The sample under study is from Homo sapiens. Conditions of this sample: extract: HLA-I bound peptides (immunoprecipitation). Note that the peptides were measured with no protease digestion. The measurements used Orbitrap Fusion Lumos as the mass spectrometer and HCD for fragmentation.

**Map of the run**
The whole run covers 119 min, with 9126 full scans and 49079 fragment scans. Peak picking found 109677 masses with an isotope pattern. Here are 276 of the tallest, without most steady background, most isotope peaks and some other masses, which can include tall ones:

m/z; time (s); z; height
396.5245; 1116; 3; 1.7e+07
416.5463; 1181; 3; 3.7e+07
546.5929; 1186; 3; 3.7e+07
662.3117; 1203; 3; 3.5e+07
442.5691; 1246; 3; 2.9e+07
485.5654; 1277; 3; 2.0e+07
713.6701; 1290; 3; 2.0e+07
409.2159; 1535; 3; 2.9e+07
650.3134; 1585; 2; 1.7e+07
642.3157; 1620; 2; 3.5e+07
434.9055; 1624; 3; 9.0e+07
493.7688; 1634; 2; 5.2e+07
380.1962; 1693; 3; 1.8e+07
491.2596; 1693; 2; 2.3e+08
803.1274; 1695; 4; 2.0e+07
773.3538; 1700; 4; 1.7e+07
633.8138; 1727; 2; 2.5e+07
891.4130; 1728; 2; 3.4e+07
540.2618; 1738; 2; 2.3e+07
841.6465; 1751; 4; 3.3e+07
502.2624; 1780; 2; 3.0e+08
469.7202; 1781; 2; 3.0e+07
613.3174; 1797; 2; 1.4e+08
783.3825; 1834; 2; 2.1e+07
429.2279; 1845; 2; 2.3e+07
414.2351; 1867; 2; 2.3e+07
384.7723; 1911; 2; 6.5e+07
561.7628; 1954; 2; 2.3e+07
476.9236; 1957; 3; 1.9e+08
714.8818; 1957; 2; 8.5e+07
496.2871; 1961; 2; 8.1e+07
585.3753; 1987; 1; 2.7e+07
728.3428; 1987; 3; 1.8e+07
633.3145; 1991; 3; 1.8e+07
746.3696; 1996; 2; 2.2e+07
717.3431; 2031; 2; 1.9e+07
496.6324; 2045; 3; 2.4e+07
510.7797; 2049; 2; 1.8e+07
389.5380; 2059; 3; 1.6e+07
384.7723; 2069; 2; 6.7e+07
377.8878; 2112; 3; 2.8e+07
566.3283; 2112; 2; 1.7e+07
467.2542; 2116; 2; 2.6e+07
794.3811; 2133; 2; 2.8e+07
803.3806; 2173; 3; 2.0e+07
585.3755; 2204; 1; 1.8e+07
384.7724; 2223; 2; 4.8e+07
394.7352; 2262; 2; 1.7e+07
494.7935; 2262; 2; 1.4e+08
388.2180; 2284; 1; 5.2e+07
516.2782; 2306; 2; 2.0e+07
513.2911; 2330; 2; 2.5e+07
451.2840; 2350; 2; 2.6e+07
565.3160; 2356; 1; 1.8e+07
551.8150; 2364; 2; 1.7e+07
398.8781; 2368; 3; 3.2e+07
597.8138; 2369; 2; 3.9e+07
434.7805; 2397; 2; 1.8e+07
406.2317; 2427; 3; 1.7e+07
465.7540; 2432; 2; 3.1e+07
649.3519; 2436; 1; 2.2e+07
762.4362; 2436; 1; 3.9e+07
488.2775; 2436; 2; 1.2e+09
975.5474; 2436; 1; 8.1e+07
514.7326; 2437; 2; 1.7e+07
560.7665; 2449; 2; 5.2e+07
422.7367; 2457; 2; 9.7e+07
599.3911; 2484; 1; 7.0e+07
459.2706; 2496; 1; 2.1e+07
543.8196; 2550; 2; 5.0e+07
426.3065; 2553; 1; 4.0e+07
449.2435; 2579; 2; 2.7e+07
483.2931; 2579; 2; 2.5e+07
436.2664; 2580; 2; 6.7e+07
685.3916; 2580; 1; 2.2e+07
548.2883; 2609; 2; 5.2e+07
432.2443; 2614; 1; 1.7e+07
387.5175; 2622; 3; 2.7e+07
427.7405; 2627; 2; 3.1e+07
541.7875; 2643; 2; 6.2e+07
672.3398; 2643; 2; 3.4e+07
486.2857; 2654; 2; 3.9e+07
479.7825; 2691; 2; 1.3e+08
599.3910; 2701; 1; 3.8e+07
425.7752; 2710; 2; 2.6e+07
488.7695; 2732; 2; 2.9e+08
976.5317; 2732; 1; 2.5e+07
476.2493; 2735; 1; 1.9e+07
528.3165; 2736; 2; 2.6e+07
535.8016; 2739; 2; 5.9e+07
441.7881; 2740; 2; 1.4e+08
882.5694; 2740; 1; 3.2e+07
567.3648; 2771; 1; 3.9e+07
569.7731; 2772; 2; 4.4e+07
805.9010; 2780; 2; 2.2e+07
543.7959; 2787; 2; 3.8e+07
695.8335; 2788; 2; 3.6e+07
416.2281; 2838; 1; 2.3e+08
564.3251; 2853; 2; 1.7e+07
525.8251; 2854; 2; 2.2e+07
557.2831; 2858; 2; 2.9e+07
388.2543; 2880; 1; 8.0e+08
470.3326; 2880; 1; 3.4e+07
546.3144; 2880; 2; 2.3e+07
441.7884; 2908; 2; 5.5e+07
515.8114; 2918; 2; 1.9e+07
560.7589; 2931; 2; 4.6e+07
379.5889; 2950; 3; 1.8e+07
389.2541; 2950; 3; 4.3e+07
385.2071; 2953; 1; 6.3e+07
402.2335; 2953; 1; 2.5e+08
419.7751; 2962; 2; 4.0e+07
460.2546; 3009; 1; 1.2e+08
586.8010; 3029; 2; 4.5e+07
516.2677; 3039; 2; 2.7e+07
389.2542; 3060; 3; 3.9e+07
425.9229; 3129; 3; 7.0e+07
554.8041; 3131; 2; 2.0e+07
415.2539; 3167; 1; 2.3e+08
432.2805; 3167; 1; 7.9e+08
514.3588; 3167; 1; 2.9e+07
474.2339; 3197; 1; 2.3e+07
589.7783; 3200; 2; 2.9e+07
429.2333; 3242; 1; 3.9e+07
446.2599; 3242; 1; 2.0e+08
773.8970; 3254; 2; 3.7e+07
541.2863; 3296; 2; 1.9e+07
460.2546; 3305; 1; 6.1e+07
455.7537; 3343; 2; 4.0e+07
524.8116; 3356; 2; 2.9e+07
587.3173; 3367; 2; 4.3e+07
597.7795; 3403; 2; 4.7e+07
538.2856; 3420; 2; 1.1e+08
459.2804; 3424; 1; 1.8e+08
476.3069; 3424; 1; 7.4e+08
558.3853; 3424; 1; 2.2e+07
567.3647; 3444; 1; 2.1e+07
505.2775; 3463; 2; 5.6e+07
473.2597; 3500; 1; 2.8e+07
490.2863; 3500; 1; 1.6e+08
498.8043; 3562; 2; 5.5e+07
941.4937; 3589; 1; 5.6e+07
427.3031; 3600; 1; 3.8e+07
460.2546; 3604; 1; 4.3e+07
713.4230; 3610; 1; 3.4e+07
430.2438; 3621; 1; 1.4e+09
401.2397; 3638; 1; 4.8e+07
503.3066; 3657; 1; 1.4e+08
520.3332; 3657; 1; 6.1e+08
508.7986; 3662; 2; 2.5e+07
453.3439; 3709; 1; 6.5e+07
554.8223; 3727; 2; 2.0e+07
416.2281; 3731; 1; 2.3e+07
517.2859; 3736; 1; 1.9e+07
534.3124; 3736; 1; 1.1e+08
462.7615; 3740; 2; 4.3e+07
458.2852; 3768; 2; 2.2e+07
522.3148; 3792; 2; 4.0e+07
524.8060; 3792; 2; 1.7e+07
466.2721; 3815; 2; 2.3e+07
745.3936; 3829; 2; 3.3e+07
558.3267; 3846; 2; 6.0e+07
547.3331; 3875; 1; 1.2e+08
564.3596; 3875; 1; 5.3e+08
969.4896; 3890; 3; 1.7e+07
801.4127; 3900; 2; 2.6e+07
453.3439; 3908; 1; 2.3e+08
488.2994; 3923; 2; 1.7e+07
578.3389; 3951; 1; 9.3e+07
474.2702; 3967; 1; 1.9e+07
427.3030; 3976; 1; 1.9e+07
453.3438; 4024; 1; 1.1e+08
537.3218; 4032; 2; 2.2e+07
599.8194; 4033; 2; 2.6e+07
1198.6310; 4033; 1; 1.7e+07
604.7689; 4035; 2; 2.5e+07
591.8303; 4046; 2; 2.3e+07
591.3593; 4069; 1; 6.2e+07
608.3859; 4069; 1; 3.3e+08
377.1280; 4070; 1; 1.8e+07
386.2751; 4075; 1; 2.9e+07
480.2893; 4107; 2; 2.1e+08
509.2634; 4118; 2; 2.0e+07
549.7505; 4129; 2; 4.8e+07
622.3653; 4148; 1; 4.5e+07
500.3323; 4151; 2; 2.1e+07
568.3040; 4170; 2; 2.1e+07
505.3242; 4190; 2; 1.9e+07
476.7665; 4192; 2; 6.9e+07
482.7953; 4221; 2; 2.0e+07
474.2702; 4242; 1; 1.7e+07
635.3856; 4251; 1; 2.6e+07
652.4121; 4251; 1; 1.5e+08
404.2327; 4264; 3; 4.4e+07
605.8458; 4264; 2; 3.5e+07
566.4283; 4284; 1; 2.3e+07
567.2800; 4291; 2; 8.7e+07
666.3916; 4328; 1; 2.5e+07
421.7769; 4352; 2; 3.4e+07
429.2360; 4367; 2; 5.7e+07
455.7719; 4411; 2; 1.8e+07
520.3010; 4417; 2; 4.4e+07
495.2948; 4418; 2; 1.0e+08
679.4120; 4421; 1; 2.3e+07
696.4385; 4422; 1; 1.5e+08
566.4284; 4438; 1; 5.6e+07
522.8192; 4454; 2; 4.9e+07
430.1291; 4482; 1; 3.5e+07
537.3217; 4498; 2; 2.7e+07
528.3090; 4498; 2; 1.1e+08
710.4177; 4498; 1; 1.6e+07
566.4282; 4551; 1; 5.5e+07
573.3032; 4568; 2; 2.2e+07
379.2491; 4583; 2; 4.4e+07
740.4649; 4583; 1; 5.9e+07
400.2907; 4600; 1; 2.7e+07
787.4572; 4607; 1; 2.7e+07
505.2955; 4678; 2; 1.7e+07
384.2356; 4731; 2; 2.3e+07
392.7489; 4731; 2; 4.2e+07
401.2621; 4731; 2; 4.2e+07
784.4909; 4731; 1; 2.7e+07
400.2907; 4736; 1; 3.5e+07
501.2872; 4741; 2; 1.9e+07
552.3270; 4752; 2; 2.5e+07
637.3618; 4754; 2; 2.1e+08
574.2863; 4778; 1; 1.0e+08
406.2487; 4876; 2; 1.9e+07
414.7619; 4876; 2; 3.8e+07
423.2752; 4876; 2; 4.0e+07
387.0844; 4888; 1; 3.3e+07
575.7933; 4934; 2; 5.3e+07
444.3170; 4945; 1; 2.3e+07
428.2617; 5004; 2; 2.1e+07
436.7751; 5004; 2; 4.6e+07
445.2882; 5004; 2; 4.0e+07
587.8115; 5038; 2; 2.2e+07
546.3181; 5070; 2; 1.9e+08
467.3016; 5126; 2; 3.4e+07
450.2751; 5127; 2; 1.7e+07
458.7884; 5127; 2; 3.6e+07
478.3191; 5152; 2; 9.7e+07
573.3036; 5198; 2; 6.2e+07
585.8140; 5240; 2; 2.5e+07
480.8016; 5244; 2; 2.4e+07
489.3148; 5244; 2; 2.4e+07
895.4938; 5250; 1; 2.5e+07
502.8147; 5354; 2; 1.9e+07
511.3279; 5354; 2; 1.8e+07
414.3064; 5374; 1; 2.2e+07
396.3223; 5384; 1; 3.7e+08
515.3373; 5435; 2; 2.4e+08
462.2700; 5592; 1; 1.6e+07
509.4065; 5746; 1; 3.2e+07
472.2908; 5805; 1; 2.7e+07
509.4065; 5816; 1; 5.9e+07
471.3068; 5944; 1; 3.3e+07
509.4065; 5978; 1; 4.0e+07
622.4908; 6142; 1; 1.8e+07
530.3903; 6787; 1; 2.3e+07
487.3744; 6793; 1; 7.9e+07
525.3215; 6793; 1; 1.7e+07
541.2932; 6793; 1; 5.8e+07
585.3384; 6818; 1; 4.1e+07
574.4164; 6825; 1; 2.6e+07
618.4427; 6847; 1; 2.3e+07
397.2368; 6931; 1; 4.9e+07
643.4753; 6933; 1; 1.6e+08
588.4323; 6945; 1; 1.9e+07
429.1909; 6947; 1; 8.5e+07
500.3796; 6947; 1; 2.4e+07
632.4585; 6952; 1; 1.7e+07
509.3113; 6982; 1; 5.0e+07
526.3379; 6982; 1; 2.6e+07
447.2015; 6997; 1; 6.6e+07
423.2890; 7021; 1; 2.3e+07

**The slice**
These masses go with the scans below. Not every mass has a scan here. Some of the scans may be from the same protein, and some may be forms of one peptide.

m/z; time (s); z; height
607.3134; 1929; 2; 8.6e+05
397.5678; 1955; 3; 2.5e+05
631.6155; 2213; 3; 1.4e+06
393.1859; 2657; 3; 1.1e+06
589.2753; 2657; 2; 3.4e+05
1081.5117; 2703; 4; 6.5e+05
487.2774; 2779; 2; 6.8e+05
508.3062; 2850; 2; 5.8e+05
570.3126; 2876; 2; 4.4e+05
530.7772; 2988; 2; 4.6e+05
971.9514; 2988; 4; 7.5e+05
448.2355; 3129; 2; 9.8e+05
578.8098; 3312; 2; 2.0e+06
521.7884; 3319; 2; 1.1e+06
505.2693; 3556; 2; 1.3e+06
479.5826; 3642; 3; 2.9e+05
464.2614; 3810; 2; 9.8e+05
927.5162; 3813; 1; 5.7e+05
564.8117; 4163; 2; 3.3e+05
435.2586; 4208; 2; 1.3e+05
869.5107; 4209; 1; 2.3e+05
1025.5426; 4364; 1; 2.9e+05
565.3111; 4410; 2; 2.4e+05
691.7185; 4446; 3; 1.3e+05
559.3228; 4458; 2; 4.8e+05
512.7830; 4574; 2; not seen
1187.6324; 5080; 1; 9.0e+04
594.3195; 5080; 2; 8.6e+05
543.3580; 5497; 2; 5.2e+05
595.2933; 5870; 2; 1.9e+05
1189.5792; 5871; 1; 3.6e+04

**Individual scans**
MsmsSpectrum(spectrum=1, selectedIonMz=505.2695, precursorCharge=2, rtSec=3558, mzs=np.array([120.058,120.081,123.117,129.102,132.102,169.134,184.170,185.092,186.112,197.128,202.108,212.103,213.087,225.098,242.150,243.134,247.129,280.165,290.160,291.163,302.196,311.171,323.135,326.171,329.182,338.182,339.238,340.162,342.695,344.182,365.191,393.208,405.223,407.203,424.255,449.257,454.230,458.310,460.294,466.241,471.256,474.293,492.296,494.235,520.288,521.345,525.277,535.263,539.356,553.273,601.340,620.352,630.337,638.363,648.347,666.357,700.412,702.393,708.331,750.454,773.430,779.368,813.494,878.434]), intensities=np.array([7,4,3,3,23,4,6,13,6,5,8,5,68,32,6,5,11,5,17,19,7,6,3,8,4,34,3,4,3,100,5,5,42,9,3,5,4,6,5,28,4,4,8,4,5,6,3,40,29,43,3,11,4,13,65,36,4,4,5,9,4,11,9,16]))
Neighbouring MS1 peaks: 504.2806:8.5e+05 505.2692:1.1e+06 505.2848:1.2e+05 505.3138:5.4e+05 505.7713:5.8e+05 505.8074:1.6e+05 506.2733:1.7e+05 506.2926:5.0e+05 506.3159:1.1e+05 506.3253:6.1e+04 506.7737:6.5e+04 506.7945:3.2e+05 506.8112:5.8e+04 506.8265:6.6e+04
Fragment matches:
m/z 132.102: y1 +L
m/z 247.129: y2 +D
m/z 344.182: y3 +P
m/z 225.098: b2 +SH
m/z 338.182: b3 +I
m/z 466.241: b4 +Q
m/z 553.273: b5 +S
m/z 666.357: b6 +L
m/z 878.434: b8 +PD
m/z 326.171: y3-H2O
m/z 535.263: b5-H2O
m/z 648.347: b6-H2O
m/z 525.277: a5
m/z 638.363: a6
m/z 185.092: int(PD-CO)
m/z 213.087: int(PD)
m/z 242.150: int(IQ)
m/z 311.171: int(IQS-H2O)
m/z 329.182: int(IQS)
Likeliest peptide: SHIQSLPDL, probability 0.99

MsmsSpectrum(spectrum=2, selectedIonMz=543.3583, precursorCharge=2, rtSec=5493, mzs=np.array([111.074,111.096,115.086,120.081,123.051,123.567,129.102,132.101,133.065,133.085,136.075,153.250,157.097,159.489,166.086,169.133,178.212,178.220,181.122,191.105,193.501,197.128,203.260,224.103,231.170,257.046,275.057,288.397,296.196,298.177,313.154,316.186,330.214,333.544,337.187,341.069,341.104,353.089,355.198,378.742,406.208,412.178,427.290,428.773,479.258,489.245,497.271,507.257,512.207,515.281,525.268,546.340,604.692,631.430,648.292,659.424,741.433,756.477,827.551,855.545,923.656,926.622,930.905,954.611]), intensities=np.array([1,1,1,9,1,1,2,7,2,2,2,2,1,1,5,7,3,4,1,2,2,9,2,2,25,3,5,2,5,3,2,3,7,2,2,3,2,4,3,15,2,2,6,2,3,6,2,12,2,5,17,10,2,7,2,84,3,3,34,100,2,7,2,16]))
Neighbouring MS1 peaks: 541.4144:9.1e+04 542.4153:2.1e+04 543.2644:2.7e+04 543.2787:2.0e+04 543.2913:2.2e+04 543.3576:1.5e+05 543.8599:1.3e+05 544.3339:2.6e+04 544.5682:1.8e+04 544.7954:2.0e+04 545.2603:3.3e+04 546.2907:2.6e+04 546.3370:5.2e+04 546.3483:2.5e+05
Fragment matches:
m/z 132.101: y1 +L
m/z 231.170: y2 +V
m/z 427.290: y4 +PV
m/z 546.340: b4
m/z 659.424: b5 +L
m/z 330.214: b5 2+
m/z 756.477: b6 +P
m/z 378.742: b6 2+
m/z 855.545: b7 +V
m/z 954.611: b8 +V
m/z 631.430: a5
m/z 827.551: a7
m/z 926.622: a8
m/z 169.133: int(PV-CO)
m/z 197.128: int(PV)
m/z 296.196: int(PVV)
m/z 136.075: imm(Y)
Likeliest peptide: RYILLPVVL, probability 0.98

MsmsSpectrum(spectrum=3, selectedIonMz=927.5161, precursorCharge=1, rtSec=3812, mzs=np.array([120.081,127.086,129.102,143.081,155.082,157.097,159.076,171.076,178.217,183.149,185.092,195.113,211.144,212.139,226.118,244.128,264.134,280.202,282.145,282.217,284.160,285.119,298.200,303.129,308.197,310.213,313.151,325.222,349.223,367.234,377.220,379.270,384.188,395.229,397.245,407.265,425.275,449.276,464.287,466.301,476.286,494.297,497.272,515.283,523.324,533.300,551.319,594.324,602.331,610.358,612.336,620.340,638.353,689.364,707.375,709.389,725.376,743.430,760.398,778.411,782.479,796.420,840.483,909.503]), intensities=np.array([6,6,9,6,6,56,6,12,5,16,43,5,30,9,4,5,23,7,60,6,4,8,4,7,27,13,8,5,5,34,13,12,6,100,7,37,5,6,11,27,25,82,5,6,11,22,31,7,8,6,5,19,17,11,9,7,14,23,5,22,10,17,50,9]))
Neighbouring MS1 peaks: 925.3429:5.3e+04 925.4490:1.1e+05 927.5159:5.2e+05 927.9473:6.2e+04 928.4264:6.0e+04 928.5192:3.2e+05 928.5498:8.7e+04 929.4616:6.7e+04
Fragment matches:
m/z 743.430: y8
m/z 840.483: y9 +P
m/z 185.092: b2 +SP
m/z 282.145: b3 +P
m/z 395.229: b4 +L
m/z 494.297: b5 +V
m/z 551.319: b6 +G
m/z 638.353: b7 +S
m/z 725.376: b8 +S
m/z 796.420: b9 +A
m/z 515.283: y6-H2O
m/z 476.286: b5-H2O
m/z 620.340: b7-H2O
m/z 707.375: b8-H2O
m/z 778.411: b9-H2O
m/z 157.097: a2
m/z 367.234: a4
m/z 466.301: a5
m/z 523.324: a6
m/z 610.358: a7
m/z 909.503: parent-H2O
m/z 159.076: int(SA)
m/z 183.149: int(PL-CO)
m/z 195.113: int(PP)
m/z 211.144: int(PL)
m/z 226.118: int(VGS-H2O)
m/z 244.128: int(VGS)
m/z 303.129: int(GSSA)
m/z 308.197: int(PPL)
m/z 310.213: int(PLV)
m/z 407.265: int(PPLV)
m/z 464.287: int(PPLVG)
Likeliest peptide: SPPLVGSSAL, probability 0.99

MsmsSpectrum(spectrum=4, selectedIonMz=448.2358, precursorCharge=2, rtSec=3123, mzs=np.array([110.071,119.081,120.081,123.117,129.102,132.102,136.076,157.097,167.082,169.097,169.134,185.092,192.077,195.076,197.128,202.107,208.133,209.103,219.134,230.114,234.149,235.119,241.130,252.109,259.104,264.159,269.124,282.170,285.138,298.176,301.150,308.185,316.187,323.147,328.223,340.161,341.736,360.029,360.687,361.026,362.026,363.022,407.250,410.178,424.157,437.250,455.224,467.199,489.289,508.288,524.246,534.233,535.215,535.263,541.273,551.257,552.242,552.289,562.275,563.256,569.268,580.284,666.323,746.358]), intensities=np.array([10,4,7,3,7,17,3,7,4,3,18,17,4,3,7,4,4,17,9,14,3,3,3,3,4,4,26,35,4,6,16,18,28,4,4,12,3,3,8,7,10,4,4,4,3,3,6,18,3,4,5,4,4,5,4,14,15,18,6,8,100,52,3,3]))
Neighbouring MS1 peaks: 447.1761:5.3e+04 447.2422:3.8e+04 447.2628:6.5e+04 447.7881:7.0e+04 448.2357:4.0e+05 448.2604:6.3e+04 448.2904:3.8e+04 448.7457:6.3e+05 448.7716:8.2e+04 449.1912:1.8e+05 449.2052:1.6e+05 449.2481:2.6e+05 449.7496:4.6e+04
Fragment matches:
m/z 132.102: y1 +L
m/z 219.134: y2 +S
m/z 316.187: y3 +P
m/z 209.103: b2 +AH
m/z 323.147: b3 +N
m/z 410.178: b4 +S
m/z 467.199: b5 +G
m/z 580.284: b6 +L
m/z 298.176: y3-H2O
m/z 562.275: b6-H2O
m/z 563.256: b6-NH3
m/z 746.358: b8-H2O
m/z 552.289: a6
m/z 259.104: int(NSG)
m/z 110.071: imm(H)
Likeliest peptide: AHNSGLPSL, probability 0.99

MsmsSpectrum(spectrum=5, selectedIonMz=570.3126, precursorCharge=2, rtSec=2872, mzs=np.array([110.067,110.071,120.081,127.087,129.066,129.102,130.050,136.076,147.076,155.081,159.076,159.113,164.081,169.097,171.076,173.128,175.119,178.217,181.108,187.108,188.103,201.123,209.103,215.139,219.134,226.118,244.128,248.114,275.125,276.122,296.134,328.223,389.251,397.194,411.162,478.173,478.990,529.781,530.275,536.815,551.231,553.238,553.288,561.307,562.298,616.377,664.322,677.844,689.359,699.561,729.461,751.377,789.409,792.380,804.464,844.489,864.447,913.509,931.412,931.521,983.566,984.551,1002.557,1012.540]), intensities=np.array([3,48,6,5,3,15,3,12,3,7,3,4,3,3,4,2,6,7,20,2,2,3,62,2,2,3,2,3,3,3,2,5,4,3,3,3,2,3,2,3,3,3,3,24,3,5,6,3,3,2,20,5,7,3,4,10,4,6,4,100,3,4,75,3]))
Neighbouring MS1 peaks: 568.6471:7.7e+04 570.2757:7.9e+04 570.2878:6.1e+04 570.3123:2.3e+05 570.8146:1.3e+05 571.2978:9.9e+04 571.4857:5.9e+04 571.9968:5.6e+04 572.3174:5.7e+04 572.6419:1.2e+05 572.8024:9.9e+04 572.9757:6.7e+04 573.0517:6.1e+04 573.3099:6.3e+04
Fragment matches:
m/z 175.119: y1 +R
m/z 389.251: y3 +LT
m/z 616.377: y5 +NL
m/z 729.461: y6 +L
m/z 844.489: y7 +D
m/z 931.521: y8 +S
m/z 1002.557: y9 +A
m/z 209.103: b2 +HA
m/z 296.134: b3 +S
m/z 411.162: b4 +D
m/z 751.377: b7 +LNL
m/z 913.509: y8-H2O
m/z 984.551: y9-H2O
m/z 181.108: a2
m/z 561.307: parent-H2O 2+
m/z 159.076: int(AS)
m/z 215.139: int(LT)
m/z 328.223: int(LLT)
m/z 110.071: imm(H)
Likeliest peptide: HASDLNLLTR, probability 0.99

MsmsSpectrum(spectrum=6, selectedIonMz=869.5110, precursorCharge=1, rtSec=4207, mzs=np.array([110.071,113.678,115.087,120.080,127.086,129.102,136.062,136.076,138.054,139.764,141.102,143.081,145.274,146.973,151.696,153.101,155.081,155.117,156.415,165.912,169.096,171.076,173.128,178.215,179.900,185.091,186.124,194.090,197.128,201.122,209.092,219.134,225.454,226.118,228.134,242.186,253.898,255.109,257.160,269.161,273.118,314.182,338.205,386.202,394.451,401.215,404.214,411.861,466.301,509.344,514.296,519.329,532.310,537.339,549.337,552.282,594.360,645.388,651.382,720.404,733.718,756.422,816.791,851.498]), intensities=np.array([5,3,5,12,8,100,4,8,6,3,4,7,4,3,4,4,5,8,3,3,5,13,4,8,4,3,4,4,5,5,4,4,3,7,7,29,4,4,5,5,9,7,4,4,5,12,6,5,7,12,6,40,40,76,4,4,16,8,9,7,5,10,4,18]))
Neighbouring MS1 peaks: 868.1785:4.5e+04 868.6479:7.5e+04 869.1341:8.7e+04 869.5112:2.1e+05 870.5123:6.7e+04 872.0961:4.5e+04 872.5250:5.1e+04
Fragment matches:
m/z 219.134: y2 +SL
m/z 404.214: y5 +AGG
m/z 532.310: y6 +K
m/z 645.388: y7 +L
m/z 338.205: b3 +[Gln->pyro-Glu]-QLL
m/z 466.301: b4 +K
m/z 537.339: b5 +A
m/z 594.360: b6 +G
m/z 651.382: b7 +G
m/z 201.122: y2-H2O
m/z 386.202: y5-H2O
m/z 514.296: y6-H2O
m/z 519.329: b5-H2O
m/z 720.404: b8-H2O
m/z 197.128: a2
m/z 509.344: a5
m/z 851.498: parent-H2O
m/z 257.160: int(KAG)
m/z 273.118: int(AGGS)
m/z 314.182: int(KAGG)
Likeliest peptide: [Gln->pyro-Glu]-QLLKAGGSL, probability 0.99

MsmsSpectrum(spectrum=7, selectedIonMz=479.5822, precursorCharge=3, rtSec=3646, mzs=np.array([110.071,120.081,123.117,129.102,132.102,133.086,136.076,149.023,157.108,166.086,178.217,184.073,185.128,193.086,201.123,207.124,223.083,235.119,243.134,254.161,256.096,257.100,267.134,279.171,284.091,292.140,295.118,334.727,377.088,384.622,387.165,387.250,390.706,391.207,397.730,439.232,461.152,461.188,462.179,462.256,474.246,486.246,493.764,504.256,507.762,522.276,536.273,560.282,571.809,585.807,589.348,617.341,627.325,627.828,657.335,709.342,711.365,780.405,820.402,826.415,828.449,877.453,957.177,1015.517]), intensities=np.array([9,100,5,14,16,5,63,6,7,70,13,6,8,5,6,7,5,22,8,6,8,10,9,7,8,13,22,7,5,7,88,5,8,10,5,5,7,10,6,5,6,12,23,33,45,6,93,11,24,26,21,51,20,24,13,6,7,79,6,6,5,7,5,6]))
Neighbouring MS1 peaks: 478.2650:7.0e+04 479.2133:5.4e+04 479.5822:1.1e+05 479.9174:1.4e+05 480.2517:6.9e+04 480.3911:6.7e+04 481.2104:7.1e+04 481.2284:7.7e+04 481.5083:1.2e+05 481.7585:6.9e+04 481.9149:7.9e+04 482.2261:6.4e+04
Fragment matches:
m/z 166.086: y1 +F
m/z 267.134: y2 +T
m/z 560.282: y5 +HGV
m/z 657.335: y6 +P
m/z 820.402: y7 +Y
m/z 254.161: b2 +RP
m/z 504.256: b4 +YS
m/z 617.341: b5 +I
m/z 780.405: b6 +Y
m/z 390.706: b6 2+
m/z 877.453: b7 +P
m/z 439.232: b7 2+
m/z 507.762: b8 2+ +H
m/z 536.273: b9 2+ +G
m/z 585.807: b10 2+ +V
m/z 486.246: b4-H2O
m/z 627.325: b11-H2O 2+
m/z 589.348: a5
m/z 201.123: int(SI)
m/z 207.124: int(PH-CO)
m/z 235.119: int(PH)
m/z 292.140: int(PHG)
m/z 391.207: int(PHGV)
m/z 110.071: imm(H)
m/z 120.081: imm(F)
m/z 136.076: imm(Y)
m/z 627.828: b11-H2O 2+ M+1
Likeliest peptide: RPYSIYPHGVTF, probability 0.99

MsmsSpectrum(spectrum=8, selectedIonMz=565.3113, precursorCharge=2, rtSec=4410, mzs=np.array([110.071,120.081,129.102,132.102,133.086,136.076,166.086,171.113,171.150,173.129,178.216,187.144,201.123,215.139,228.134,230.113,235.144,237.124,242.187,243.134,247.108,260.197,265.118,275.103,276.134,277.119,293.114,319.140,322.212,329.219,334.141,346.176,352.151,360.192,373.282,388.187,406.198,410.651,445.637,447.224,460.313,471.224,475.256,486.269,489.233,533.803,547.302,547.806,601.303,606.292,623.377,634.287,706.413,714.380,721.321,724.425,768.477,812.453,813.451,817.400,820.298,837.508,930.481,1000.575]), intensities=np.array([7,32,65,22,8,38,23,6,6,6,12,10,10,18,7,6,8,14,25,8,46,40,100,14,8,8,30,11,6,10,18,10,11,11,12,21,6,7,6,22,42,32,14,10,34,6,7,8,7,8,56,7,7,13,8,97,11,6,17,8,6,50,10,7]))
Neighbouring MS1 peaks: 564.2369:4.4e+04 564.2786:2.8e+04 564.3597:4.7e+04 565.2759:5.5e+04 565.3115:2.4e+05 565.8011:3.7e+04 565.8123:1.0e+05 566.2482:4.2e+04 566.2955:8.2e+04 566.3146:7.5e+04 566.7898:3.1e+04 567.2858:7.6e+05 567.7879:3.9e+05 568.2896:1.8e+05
Fragment matches:
m/z 132.102: y1 +L
m/z 260.197: y2 +K
m/z 373.282: y3 +L
m/z 460.313: y4 +S
m/z 623.377: y5 +Y
m/z 724.425: y6 +T
m/z 837.508: y7 +L
m/z 1000.575: y8 +Y
m/z 293.114: b2 +EY
m/z 406.198: b3 +L
m/z 242.187: y2-H2O
m/z 706.413: y6-H2O
m/z 275.103: b2-H2O
m/z 388.187: b3-H2O
m/z 489.233: b4-H2O
m/z 265.118: a2
m/z 173.129: int(SL-CO)
m/z 187.144: int(LT-CO)
m/z 201.123: int(SL)
m/z 215.139: int(LT)
m/z 329.219: int(SLK)
m/z 334.141: int(TYS-H2O)
m/z 352.151: int(TYS)
m/z 136.076: imm(Y)
Likeliest peptide: EYLTYSLKL, probability 0.99

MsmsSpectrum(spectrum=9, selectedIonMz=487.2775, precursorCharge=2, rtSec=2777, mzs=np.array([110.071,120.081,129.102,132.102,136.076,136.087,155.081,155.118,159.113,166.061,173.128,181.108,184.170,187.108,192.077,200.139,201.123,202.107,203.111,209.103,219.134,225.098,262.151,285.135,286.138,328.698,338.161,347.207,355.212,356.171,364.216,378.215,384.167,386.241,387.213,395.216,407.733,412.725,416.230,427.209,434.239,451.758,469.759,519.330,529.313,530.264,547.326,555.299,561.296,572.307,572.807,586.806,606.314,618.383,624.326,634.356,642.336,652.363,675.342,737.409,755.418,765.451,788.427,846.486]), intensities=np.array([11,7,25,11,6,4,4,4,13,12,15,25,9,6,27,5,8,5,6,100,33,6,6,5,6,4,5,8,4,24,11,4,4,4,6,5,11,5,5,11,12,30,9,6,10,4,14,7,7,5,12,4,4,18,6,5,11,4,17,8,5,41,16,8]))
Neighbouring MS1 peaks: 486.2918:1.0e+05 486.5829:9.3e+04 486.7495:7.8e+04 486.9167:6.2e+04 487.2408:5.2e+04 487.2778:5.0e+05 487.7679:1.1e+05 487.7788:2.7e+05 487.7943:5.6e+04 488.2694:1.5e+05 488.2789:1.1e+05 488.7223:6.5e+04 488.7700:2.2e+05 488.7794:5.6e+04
Fragment matches:
m/z 132.102: y1 +L
m/z 219.134: y2 +S
m/z 618.383: y6
m/z 765.451: y7 +F
m/z 451.758: y8 2+ +H
m/z 209.103: b2 +AH
m/z 356.171: b3 +F
m/z 427.209: b4 +A
m/z 555.299: b5 +K
m/z 642.336: b6 +S
m/z 755.418: b7 +I
m/z 378.215: b7 2+
m/z 201.123: y2-H2O
m/z 338.161: b3-H2O
m/z 624.326: b6-H2O
m/z 737.409: b7-H2O
m/z 412.725: b8-H2O 2+
m/z 181.108: a2
m/z 200.139: int(AK)
m/z 285.135: int(HF)
m/z 347.207: int(FAK)
m/z 434.239: int(FAKS)
m/z 110.071: imm(H)
m/z 120.081: imm(F)
Likeliest peptide: AHFAKSISL, probability 0.99

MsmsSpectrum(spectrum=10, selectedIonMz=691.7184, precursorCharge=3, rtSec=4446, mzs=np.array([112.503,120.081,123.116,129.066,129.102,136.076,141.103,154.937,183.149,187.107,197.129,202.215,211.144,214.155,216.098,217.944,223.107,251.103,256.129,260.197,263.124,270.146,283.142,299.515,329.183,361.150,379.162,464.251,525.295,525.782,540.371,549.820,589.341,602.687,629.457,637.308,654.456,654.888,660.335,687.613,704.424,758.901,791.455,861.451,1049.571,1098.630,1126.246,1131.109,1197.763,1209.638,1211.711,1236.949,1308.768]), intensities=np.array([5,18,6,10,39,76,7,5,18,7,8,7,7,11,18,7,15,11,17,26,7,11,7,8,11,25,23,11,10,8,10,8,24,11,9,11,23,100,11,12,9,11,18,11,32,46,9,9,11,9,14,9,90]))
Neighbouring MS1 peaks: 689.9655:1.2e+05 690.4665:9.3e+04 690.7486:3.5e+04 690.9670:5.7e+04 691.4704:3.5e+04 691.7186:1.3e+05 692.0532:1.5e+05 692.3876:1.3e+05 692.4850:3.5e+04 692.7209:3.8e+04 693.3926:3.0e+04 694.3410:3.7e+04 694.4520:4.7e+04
Fragment matches:
m/z 260.197: y2 +KL
m/z 654.456: y6
m/z 1098.630: y10
m/z 549.820: y10 2+
m/z 1211.711: y11 +I
m/z 1308.768: y12 +P
m/z 654.888: y12 2+
m/z 704.424: y13 2+ +V
m/z 791.455: y15 2+ +SS
m/z 251.103: b2 +YS
m/z 379.162: b3 +Q
m/z 540.371: y5-NH3
m/z 361.150: b3-H2O
m/z 223.107: a2
m/z 183.149: int(PI-CO)
m/z 187.107: int(SV)
m/z 197.129: int(VP)
m/z 211.144: int(PI)
m/z 216.098: int(SQ)
m/z 329.183: int(SQI)
m/z 136.076: imm(Y)
Likeliest peptide: YSQISSVPIGYSHPALLKL, probability 0.99

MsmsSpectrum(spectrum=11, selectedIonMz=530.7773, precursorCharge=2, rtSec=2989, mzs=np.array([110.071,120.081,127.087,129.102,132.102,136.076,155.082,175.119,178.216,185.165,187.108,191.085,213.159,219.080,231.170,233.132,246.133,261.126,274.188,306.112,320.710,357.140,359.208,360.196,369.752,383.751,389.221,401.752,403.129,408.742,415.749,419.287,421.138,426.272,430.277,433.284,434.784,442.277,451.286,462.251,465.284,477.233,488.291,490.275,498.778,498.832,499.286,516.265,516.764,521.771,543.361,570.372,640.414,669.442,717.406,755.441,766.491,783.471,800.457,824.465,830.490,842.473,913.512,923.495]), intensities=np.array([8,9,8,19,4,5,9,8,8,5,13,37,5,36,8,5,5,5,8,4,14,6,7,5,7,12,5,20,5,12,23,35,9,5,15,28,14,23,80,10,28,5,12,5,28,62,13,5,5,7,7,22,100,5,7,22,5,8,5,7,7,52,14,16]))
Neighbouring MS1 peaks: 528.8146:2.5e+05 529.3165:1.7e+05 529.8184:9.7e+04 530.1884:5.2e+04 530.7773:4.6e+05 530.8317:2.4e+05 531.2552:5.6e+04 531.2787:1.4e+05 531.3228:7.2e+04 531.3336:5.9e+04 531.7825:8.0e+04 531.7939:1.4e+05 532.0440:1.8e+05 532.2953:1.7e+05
Fragment matches:
m/z 175.119: y1 +R
m/z 274.188: y2 +V
m/z 430.277: y4 +GV
m/z 543.361: y5 +L
m/z 640.414: y6 +P
m/z 320.710: y6 2+
m/z 755.441: y7 +D
m/z 842.473: y8 +S
m/z 913.512: y9 +A
m/z 219.080: b2 +M[Oxidation]A
m/z 306.112: b3 +S
m/z 421.138: b4 +D
m/z 824.465: y8-H2O
m/z 155.082: b2-CH4SO
m/z 357.140: b4-CH4SO
m/z 403.129: b4-H2O
m/z 191.085: a2
m/z 498.778: parent-CH4SO 2+
m/z 521.771: parent-H2O 2+
Likeliest peptide: M[Oxidation]ASDPLGVVR, probability 0.99
Another precursor seems to contribute: TRAIKM[Oxidation]LVL (2+, m/z 530.83): y1 132.102, y2 231.170, b4 442.277, b5 570.372, b6 717.406, b7 830.490

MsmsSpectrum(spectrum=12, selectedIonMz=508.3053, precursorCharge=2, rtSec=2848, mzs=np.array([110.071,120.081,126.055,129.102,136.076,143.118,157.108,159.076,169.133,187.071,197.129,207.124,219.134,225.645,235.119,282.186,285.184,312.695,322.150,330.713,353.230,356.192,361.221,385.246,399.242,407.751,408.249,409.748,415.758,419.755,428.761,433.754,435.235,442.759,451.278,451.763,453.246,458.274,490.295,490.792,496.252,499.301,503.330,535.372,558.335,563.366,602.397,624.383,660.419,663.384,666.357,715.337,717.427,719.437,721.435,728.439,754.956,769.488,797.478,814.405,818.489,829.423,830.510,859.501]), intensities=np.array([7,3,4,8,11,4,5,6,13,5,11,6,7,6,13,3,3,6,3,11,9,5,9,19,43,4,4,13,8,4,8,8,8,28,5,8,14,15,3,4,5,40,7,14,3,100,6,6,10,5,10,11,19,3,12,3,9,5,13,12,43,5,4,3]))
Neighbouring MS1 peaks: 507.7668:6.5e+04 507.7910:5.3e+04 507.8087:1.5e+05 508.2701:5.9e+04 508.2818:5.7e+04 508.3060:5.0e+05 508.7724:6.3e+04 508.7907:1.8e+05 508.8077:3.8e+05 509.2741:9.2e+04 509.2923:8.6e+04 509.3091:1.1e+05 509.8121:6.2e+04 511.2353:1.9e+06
Fragment matches:
m/z 219.134: y2 +SL
m/z 356.192: y3 +H
m/z 453.246: y4 +P
m/z 663.384: y6 +PL
m/z 859.501: y8 +PV
m/z 353.230: b3 +RPV
m/z 225.645: b4 2+ +P
m/z 563.366: b5 +L
m/z 282.186: b5 2+
m/z 660.419: b6 +P
m/z 330.713: b6 2+
m/z 797.478: b7 +H
m/z 399.242: b7 2+
m/z 442.759: b8 2+ +S
m/z 435.235: y4-H2O
m/z 433.754: b8-H2O 2+
m/z 535.372: a5
m/z 769.488: a7
m/z 499.301: parent-H2O 2+
m/z 169.133: int(PV-CO)
m/z 197.129: int(PV)
m/z 207.124: int(PH-CO)
m/z 235.119: int(PH)
m/z 322.150: int(PHS)
m/z 110.071: imm(H)
Likeliest peptide: RPVPLPHSL, probability 0.99

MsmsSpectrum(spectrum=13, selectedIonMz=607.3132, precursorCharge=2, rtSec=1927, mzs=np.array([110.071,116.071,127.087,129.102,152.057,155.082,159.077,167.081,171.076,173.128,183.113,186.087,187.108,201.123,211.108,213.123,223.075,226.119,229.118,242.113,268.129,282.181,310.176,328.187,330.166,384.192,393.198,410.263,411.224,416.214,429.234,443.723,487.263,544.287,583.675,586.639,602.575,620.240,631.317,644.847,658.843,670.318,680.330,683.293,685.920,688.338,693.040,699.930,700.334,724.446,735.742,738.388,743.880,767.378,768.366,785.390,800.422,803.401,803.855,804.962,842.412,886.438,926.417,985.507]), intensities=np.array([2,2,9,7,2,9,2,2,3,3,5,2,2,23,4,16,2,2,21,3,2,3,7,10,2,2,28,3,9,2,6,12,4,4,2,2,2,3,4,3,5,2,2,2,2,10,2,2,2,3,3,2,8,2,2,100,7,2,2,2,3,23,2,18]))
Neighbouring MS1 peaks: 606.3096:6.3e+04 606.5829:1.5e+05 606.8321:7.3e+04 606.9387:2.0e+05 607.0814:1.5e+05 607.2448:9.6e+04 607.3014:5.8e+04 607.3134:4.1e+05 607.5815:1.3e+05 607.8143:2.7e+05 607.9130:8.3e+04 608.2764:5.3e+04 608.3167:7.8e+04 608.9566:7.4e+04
Fragment matches:
m/z 487.263: y5
m/z 544.287: y6 +G
m/z 631.317: y7 +S
m/z 688.338: y8 +G
m/z 785.390: y9 +P
m/z 393.198: y9 2+
m/z 886.438: y10 +T
m/z 443.723: y10 2+
m/z 985.507: y11 +V
m/z 229.118: b2 +EV
m/z 328.187: b3 +V
m/z 429.234: b4 +T
m/z 767.378: y9-H2O
m/z 768.366: y9-NH3
m/z 384.192: y9-H2O 2+
m/z 211.108: b2-H2O
m/z 310.176: b3-H2O
m/z 411.224: b4-H2O
m/z 201.123: a2
m/z 127.087: int(PG-CO)
m/z 155.082: int(PG)
m/z 159.077: int(GT)
m/z 242.113: int(PGS)
Likeliest peptide: EVVTPGSGPGTGR, probability 0.99

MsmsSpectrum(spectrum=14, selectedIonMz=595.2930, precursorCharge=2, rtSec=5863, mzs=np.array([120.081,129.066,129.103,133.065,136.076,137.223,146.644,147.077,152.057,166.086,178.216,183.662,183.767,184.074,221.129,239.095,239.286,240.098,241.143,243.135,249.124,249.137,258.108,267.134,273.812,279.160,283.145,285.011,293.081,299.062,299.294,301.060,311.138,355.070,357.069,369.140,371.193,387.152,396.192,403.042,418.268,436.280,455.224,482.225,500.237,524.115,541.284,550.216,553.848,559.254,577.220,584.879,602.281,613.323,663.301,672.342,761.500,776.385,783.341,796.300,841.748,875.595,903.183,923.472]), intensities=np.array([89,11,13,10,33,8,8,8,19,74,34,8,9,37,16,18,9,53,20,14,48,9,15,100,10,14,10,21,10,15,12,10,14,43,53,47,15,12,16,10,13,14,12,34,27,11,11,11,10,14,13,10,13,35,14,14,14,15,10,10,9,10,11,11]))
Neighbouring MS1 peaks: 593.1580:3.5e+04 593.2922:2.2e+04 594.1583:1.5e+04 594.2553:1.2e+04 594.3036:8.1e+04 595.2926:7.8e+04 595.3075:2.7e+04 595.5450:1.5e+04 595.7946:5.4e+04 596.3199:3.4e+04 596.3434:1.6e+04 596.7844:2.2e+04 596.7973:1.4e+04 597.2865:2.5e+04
Fragment matches:
m/z 166.086: y1 +F
m/z 267.134: y2 +T
m/z 258.108: b2 +EQ
m/z 387.152: b3 +E
m/z 500.237: b4 +L
m/z 613.323: b5 +I
m/z 776.385: b6 +Y
m/z 249.124: y2-H2O
m/z 396.192: y3-H2O
m/z 559.254: y4-H2O
m/z 672.342: y5-H2O
m/z 240.098: b2-H2O
m/z 369.140: b3-H2O
m/z 482.225: b4-H2O
m/z 243.135: int(EL)
m/z 283.145: int(YF-CO)
m/z 311.138: int(YF)
m/z 371.193: int(QEL)
m/z 120.081: imm(F)
m/z 136.076: imm(Y)
Likeliest peptide: EQELIYFTF, probability 0.99

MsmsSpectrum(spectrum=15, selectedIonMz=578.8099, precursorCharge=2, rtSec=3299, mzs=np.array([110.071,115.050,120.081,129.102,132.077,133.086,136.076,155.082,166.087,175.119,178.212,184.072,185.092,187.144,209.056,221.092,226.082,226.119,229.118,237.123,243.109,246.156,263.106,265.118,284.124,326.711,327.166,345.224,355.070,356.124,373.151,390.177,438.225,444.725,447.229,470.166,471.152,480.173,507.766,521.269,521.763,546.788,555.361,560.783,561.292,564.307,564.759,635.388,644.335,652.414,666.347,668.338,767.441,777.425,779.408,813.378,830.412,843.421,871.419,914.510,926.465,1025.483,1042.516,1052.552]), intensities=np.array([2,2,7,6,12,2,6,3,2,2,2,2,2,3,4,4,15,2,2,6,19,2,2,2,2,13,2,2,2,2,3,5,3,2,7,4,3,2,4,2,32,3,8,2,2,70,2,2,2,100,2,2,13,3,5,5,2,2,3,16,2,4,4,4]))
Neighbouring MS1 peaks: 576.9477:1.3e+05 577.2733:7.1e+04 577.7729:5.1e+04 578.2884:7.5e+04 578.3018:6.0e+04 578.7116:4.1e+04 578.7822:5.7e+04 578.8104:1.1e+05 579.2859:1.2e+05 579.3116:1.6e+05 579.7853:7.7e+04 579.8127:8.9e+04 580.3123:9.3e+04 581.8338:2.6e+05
Fragment matches:
m/z 175.119: y1 +R
m/z 246.156: y2 +A
m/z 345.224: y3 +V
m/z 555.361: y5 +PI
m/z 652.414: y6 +P
m/z 326.711: y6 2+
m/z 767.441: y7 +D
m/z 914.510: y8 +F
m/z 243.109: b2 +NQ
m/z 390.177: b3 +F
m/z 635.388: y6-NH3
m/z 226.082: b2-NH3
m/z 373.151: b3-NH3
m/z 120.081: imm(F)
Likeliest peptide: NQFDPPIVAR, probability 0.99

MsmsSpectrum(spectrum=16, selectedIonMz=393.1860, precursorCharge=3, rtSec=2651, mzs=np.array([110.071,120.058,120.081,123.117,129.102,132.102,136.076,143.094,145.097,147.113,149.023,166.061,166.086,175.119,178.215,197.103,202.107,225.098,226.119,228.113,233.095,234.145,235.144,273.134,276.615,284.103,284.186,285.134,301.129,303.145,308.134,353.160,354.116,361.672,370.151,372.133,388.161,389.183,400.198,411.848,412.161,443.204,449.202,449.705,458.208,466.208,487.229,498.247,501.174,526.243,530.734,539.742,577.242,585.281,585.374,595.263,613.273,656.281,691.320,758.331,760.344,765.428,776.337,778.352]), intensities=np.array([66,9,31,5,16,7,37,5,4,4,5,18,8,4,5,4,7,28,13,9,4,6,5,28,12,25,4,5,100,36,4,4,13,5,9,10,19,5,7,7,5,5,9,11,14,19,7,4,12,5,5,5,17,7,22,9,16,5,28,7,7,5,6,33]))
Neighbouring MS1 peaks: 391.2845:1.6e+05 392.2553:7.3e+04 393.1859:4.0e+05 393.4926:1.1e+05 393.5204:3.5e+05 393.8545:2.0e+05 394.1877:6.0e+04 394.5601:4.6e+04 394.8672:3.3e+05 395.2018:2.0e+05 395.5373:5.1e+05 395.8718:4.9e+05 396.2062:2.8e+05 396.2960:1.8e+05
Fragment matches:
m/z 166.086: y1 +F
m/z 303.145: y2 +H
m/z 466.208: y3 +Y
m/z 691.320: y5 +PQ
m/z 778.352: y6 +S
m/z 458.208: y7 2+ +H
m/z 539.742: y8 2+ +Y
m/z 400.198: b3 +VYH
m/z 487.229: b4 +S
m/z 285.134: y2-H2O
m/z 577.242: y4-NH3
m/z 760.344: y6-H2O
m/z 449.202: y7-H2O 2+
m/z 530.734: y8-H2O 2+
m/z 235.144: a2
m/z 197.103: int(HS-CO)
m/z 225.098: int(HS)
m/z 226.119: int(PQ)
m/z 273.134: int(YH-CO)
m/z 301.129: int(YH)
m/z 370.151: int(YHS-H2O)
m/z 388.161: int(YHS)
m/z 389.183: int(PQY)
m/z 526.243: int(PQYH)
m/z 110.071: imm(H)
m/z 120.081: imm(F)
m/z 136.076: imm(Y)
Likeliest peptide: VYHSPQYHF, probability 0.99

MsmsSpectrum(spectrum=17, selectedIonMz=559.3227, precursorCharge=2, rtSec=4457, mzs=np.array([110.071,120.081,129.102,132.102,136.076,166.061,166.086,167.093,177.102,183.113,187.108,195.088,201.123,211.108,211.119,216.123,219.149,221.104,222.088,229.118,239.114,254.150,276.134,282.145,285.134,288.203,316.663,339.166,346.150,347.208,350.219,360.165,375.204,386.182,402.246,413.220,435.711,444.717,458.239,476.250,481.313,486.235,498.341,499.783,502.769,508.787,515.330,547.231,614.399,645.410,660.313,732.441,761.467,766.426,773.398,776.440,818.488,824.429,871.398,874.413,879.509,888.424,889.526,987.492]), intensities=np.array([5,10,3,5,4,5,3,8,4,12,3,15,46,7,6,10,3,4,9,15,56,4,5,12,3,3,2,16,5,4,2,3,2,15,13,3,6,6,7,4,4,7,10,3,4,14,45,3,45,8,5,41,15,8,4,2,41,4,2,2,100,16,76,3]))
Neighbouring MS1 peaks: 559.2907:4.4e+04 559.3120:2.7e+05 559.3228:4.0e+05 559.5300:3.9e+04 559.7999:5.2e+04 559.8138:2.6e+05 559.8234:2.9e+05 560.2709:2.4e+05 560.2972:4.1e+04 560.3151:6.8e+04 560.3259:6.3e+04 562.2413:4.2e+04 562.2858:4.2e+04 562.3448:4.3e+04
Fragment matches:
m/z 132.102: y1 +L
m/z 288.203: y2 +R
m/z 402.246: y3 +N
m/z 515.330: y4 +L
m/z 614.399: y5 +V
m/z 761.467: y6 +F
m/z 818.488: y7 +G
m/z 889.526: y8 +A
m/z 229.118: b2 +EV
m/z 211.108: b2-H2O
m/z 282.145: b3-H2O
m/z 339.166: b4-H2O
m/z 486.235: b5-H2O
m/z 201.123: a2
m/z 276.134: int(AGF)
m/z 375.204: int(VAGF)
m/z 120.081: imm(F)
Likeliest peptide: EVAGFVLNRL, probability 0.99
Another precursor seems to contribute: THFSFPLRL (2+, m/z 559.31): b2 239.114, b3 386.182, y4 498.341, y5 645.410, y6 732.441, y7 879.509

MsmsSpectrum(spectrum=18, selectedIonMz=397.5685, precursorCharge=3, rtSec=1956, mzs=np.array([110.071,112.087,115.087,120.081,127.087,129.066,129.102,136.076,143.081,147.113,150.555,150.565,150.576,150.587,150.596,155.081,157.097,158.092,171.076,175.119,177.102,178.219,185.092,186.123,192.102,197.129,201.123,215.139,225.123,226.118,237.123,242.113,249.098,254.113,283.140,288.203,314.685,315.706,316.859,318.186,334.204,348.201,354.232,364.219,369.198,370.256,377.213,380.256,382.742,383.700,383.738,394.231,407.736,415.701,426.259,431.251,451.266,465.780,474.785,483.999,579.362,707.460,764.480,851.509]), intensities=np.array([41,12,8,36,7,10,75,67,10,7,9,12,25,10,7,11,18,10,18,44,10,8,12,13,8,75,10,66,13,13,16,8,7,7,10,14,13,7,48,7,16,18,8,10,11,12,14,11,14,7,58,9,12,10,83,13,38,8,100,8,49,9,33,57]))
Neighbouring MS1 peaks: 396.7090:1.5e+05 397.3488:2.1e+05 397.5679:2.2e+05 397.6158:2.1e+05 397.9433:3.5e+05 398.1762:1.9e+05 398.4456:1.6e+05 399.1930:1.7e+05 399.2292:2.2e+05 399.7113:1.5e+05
Fragment matches:
m/z 175.119: y1 +R
m/z 288.203: y2 +L
m/z 451.266: y3 +Y
m/z 579.362: y4 +K
m/z 707.460: y5 +K
m/z 354.232: y5 2+
m/z 764.480: y6 +G
m/z 382.742: y6 2+
m/z 851.509: y7 +S
m/z 426.259: y7 2+
m/z 474.785: y8 2+ +P
m/z 316.859: y8 3+
m/z 158.092: y1-NH3
m/z 465.780: y8-H2O 2+
m/z 225.123: b2-H2O
m/z 215.139: a2
m/z 157.097: int(PS-CO)
m/z 185.092: int(PS)
m/z 186.123: int(GK)
m/z 242.113: int(PSG)
m/z 112.087: imm(R-NH3)
m/z 136.076: imm(Y)
Likeliest peptide: ELPSGKKYLR, probability 0.99

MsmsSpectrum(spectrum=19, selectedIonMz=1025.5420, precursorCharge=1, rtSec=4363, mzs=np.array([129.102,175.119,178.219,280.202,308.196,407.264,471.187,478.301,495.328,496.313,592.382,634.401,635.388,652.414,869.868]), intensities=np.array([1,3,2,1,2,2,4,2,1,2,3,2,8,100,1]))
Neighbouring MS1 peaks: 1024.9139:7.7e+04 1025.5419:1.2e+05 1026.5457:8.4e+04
Fragment matches:
m/z 175.119: y1 +R
m/z 652.414: y6
m/z 471.187: b4
m/z 635.388: y6-NH3
m/z 308.196: int(PPI)
m/z 407.264: int(PPIV)
m/z 478.301: int(PPIVA)
Likeliest peptide: [Gln->pyro-Glu]-QFDPPIVAR, probability 0.90

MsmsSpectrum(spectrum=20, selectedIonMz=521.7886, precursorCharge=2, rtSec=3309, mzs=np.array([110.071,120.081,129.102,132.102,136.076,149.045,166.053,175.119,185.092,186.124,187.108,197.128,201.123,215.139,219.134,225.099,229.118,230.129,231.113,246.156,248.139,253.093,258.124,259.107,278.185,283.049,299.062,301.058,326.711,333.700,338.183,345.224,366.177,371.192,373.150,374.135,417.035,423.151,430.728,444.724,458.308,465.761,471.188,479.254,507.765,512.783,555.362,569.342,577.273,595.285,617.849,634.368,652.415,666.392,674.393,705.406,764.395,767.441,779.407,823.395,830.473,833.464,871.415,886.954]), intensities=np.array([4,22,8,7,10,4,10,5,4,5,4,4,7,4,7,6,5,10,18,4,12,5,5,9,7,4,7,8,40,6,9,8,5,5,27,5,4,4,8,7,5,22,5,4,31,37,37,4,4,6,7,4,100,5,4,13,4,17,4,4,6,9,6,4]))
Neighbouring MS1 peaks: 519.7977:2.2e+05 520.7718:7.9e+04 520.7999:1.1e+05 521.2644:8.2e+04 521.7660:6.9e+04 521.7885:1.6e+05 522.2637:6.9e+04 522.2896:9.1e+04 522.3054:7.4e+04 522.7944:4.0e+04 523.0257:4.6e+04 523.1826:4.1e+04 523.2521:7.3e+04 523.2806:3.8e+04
Compared with scan 15, this peptide measures about 114.04 Da lighter. Shared peaks include scan 15's y1, y2, y3, y5, y6, y6 2+ and y7.
Fragment matches:
m/z 175.119: y1 +R
m/z 246.156: y2 +A
m/z 345.224: y3 +V
m/z 458.308: y4 +I
m/z 555.362: y5 +P
m/z 278.185: y5 2+
m/z 652.415: y6 +P
m/z 326.711: y6 2+
m/z 767.441: y7 +D
m/z 258.124: b2-H2O
m/z 259.107: b2-NH3
m/z 373.150: b3-H2O
m/z 374.135: b3-NH3
m/z 471.188: b4-NH3
m/z 779.407: b7-H2O
m/z 248.139: a2
m/z 512.783: parent-H2O 2+
m/z 120.081: imm(F)
Likeliest peptide: QFDPPIVAR, probability 0.99

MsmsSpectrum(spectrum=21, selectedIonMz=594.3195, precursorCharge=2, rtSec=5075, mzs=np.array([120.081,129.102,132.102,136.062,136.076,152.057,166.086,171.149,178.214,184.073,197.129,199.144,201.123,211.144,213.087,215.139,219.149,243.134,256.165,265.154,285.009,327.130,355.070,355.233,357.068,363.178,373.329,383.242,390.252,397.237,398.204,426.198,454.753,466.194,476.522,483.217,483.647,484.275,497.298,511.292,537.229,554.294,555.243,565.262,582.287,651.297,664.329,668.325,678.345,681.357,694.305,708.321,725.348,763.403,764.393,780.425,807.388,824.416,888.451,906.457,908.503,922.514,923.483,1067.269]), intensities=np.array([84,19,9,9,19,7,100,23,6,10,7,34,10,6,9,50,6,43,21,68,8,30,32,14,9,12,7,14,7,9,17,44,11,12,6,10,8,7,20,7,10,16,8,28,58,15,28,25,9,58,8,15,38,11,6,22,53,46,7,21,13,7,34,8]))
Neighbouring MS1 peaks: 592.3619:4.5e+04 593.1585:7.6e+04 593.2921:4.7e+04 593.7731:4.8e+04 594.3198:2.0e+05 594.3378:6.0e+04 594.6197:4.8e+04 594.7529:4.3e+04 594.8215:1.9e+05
Fragment matches:
m/z 166.086: y1 +F
m/z 265.154: y2 +V
m/z 243.134: b2 +LE
m/z 668.325: b6
m/z 725.348: b7 +G
m/z 824.416: b8 +V
m/z 923.483: b9 +V
m/z 651.297: b6-NH3
m/z 708.321: b7-NH3
m/z 807.388: b8-NH3
m/z 906.457: b9-NH3
m/z 215.139: a2
m/z 171.149: int(VV-CO)
m/z 199.144: int(VV)
m/z 213.087: int(PD)
m/z 256.165: int(VGV)
m/z 327.130: int(PDN)
m/z 355.233: int(VGVV)
m/z 426.198: int(PDNV)
m/z 483.217: int(PDNVG)
m/z 582.287: int(PDNVGV)
m/z 120.081: imm(F)
Likeliest peptide: LEPDNVGVVVF, probability 0.99

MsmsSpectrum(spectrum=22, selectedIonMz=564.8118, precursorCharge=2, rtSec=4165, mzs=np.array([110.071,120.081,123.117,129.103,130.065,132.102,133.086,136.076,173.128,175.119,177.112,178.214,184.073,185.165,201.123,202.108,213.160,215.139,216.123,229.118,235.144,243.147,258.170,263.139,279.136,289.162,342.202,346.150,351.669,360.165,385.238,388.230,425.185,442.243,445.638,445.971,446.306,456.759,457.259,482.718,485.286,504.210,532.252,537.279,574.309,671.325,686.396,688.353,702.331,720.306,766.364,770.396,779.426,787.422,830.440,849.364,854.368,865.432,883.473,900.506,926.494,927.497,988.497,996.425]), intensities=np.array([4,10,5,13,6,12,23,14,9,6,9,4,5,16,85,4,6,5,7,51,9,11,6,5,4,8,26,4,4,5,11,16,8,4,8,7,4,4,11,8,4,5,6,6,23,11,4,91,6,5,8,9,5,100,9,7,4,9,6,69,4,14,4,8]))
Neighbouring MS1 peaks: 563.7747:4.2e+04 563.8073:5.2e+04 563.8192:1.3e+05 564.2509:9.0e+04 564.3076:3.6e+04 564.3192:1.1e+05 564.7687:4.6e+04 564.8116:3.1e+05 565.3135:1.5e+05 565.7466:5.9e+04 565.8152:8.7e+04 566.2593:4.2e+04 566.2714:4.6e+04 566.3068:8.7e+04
Fragment matches:
m/z 175.119: y1 +R
m/z 289.162: y2 +N
m/z 388.230: y3 +V
m/z 574.309: y4 +W
m/z 688.353: y5 +N
m/z 787.422: y6 +V
m/z 900.506: y7 +I
m/z 229.118: b2 +DI
m/z 342.202: b3 +I
m/z 671.325: y5-NH3
m/z 770.396: y6-NH3
m/z 883.473: y7-NH3
m/z 442.243: y7-NH3 2+
m/z 201.123: a2
m/z 185.165: int(IV-CO)
m/z 213.160: int(IV)
Likeliest peptide: DIIVNWVNR, probability 0.99

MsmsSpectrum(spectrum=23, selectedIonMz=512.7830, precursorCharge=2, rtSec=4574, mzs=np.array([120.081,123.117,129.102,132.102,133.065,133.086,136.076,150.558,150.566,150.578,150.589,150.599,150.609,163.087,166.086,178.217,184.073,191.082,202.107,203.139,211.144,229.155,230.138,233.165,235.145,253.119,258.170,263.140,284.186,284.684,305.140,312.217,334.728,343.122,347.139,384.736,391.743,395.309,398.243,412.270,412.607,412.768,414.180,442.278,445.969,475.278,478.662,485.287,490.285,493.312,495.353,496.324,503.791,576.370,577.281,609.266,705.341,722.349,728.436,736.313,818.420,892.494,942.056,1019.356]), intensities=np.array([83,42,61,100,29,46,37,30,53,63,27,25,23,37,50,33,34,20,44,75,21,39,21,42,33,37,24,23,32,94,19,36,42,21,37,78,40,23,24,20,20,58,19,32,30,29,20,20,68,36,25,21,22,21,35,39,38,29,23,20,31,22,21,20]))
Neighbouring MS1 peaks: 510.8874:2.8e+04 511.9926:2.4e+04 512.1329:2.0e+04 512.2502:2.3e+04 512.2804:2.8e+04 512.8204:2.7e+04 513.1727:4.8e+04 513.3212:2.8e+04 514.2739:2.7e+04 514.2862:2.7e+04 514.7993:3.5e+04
Fragment matches: no assignments
Likeliest peptide: none found

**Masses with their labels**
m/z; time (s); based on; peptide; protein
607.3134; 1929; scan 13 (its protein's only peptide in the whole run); EVVTPGSGPGTGR; KBTBD6 (or a close relative) (rests on one peptide)
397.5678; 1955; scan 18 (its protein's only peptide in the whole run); ELPSGKKYLR; PRDX6 (rests on one peptide)
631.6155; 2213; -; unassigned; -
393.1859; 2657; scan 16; VYHSPQYHF; FGF23
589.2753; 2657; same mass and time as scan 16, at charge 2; VYHSPQYHF; FGF23
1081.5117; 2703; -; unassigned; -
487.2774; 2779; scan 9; AHFAKSISL; RBIS
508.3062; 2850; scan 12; RPVPLPHSL; DOCK4
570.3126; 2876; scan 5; HASDLNLLTR; DAPK1
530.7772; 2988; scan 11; M[Oxidation]ASDPLGVVR; FGF23
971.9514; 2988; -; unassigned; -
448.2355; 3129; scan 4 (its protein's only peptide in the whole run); AHNSGLPSL; STIM2 (rests on one peptide)
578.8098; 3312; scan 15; NQFDPPIVAR; F5
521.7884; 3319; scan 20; QFDPPIVAR; F5
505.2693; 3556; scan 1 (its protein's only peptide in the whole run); SHIQSLPDL; RPRD1B (rests on one peptide)
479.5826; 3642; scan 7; RPYSIYPHGVTF; F5
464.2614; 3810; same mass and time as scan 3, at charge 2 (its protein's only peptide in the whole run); SPPLVGSSAL; RREB1 (rests on one peptide)
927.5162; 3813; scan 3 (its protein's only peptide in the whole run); SPPLVGSSAL; RREB1 (rests on one peptide)
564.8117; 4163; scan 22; DIIVNWVNR; PLS3
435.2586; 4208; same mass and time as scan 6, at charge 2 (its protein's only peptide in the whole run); [Gln->pyro-Glu]-QLLKAGGSL; TMEM176B (rests on one peptide)
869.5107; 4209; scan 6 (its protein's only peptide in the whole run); [Gln->pyro-Glu]-QLLKAGGSL; TMEM176B (rests on one peptide)
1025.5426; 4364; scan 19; [Gln->pyro-Glu]-QFDPPIVAR; F5
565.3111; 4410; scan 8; EYLTYSLKL; GBP1
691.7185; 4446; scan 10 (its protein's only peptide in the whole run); YSQISSVPIGYSHPALLKL; ABAT (rests on one peptide)
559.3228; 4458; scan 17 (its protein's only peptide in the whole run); EVAGFVLNRL; CRYL1 (rests on one peptide)
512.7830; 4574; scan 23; unassigned; -
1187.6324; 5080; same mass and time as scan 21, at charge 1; LEPDNVGVVVF; ATP5F1A
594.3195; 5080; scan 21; LEPDNVGVVVF; ATP5F1A
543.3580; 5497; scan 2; RYILLPVVL; DOCK4
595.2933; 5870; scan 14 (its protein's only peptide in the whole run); EQELIYFTF; RAPGEF5 (rests on one peptide)
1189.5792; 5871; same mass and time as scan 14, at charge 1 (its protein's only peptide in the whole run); EQELIYFTF; RAPGEF5 (rests on one peptide)

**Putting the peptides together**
- Scans 2 and 12: 2 peptides of Dedicator of cytokinesis protein 4 (DOCK4, Q8N1I0). These scans cover residues 827-835 and 1912-1920 of its 1966 residues.
- Scans 7, 15, 19 and 20: 3 peptides of Coagulation factor V (F5, P12259). These scans cover residues 441-452 and 2030-2039 of its 2224 residues.
- Scans 11 and 16: 2 peptides of Fibroblast growth factor 23 (FGF23, Q9GZV9). These scans cover residues 126-134 and 219-228 of its 251 residues.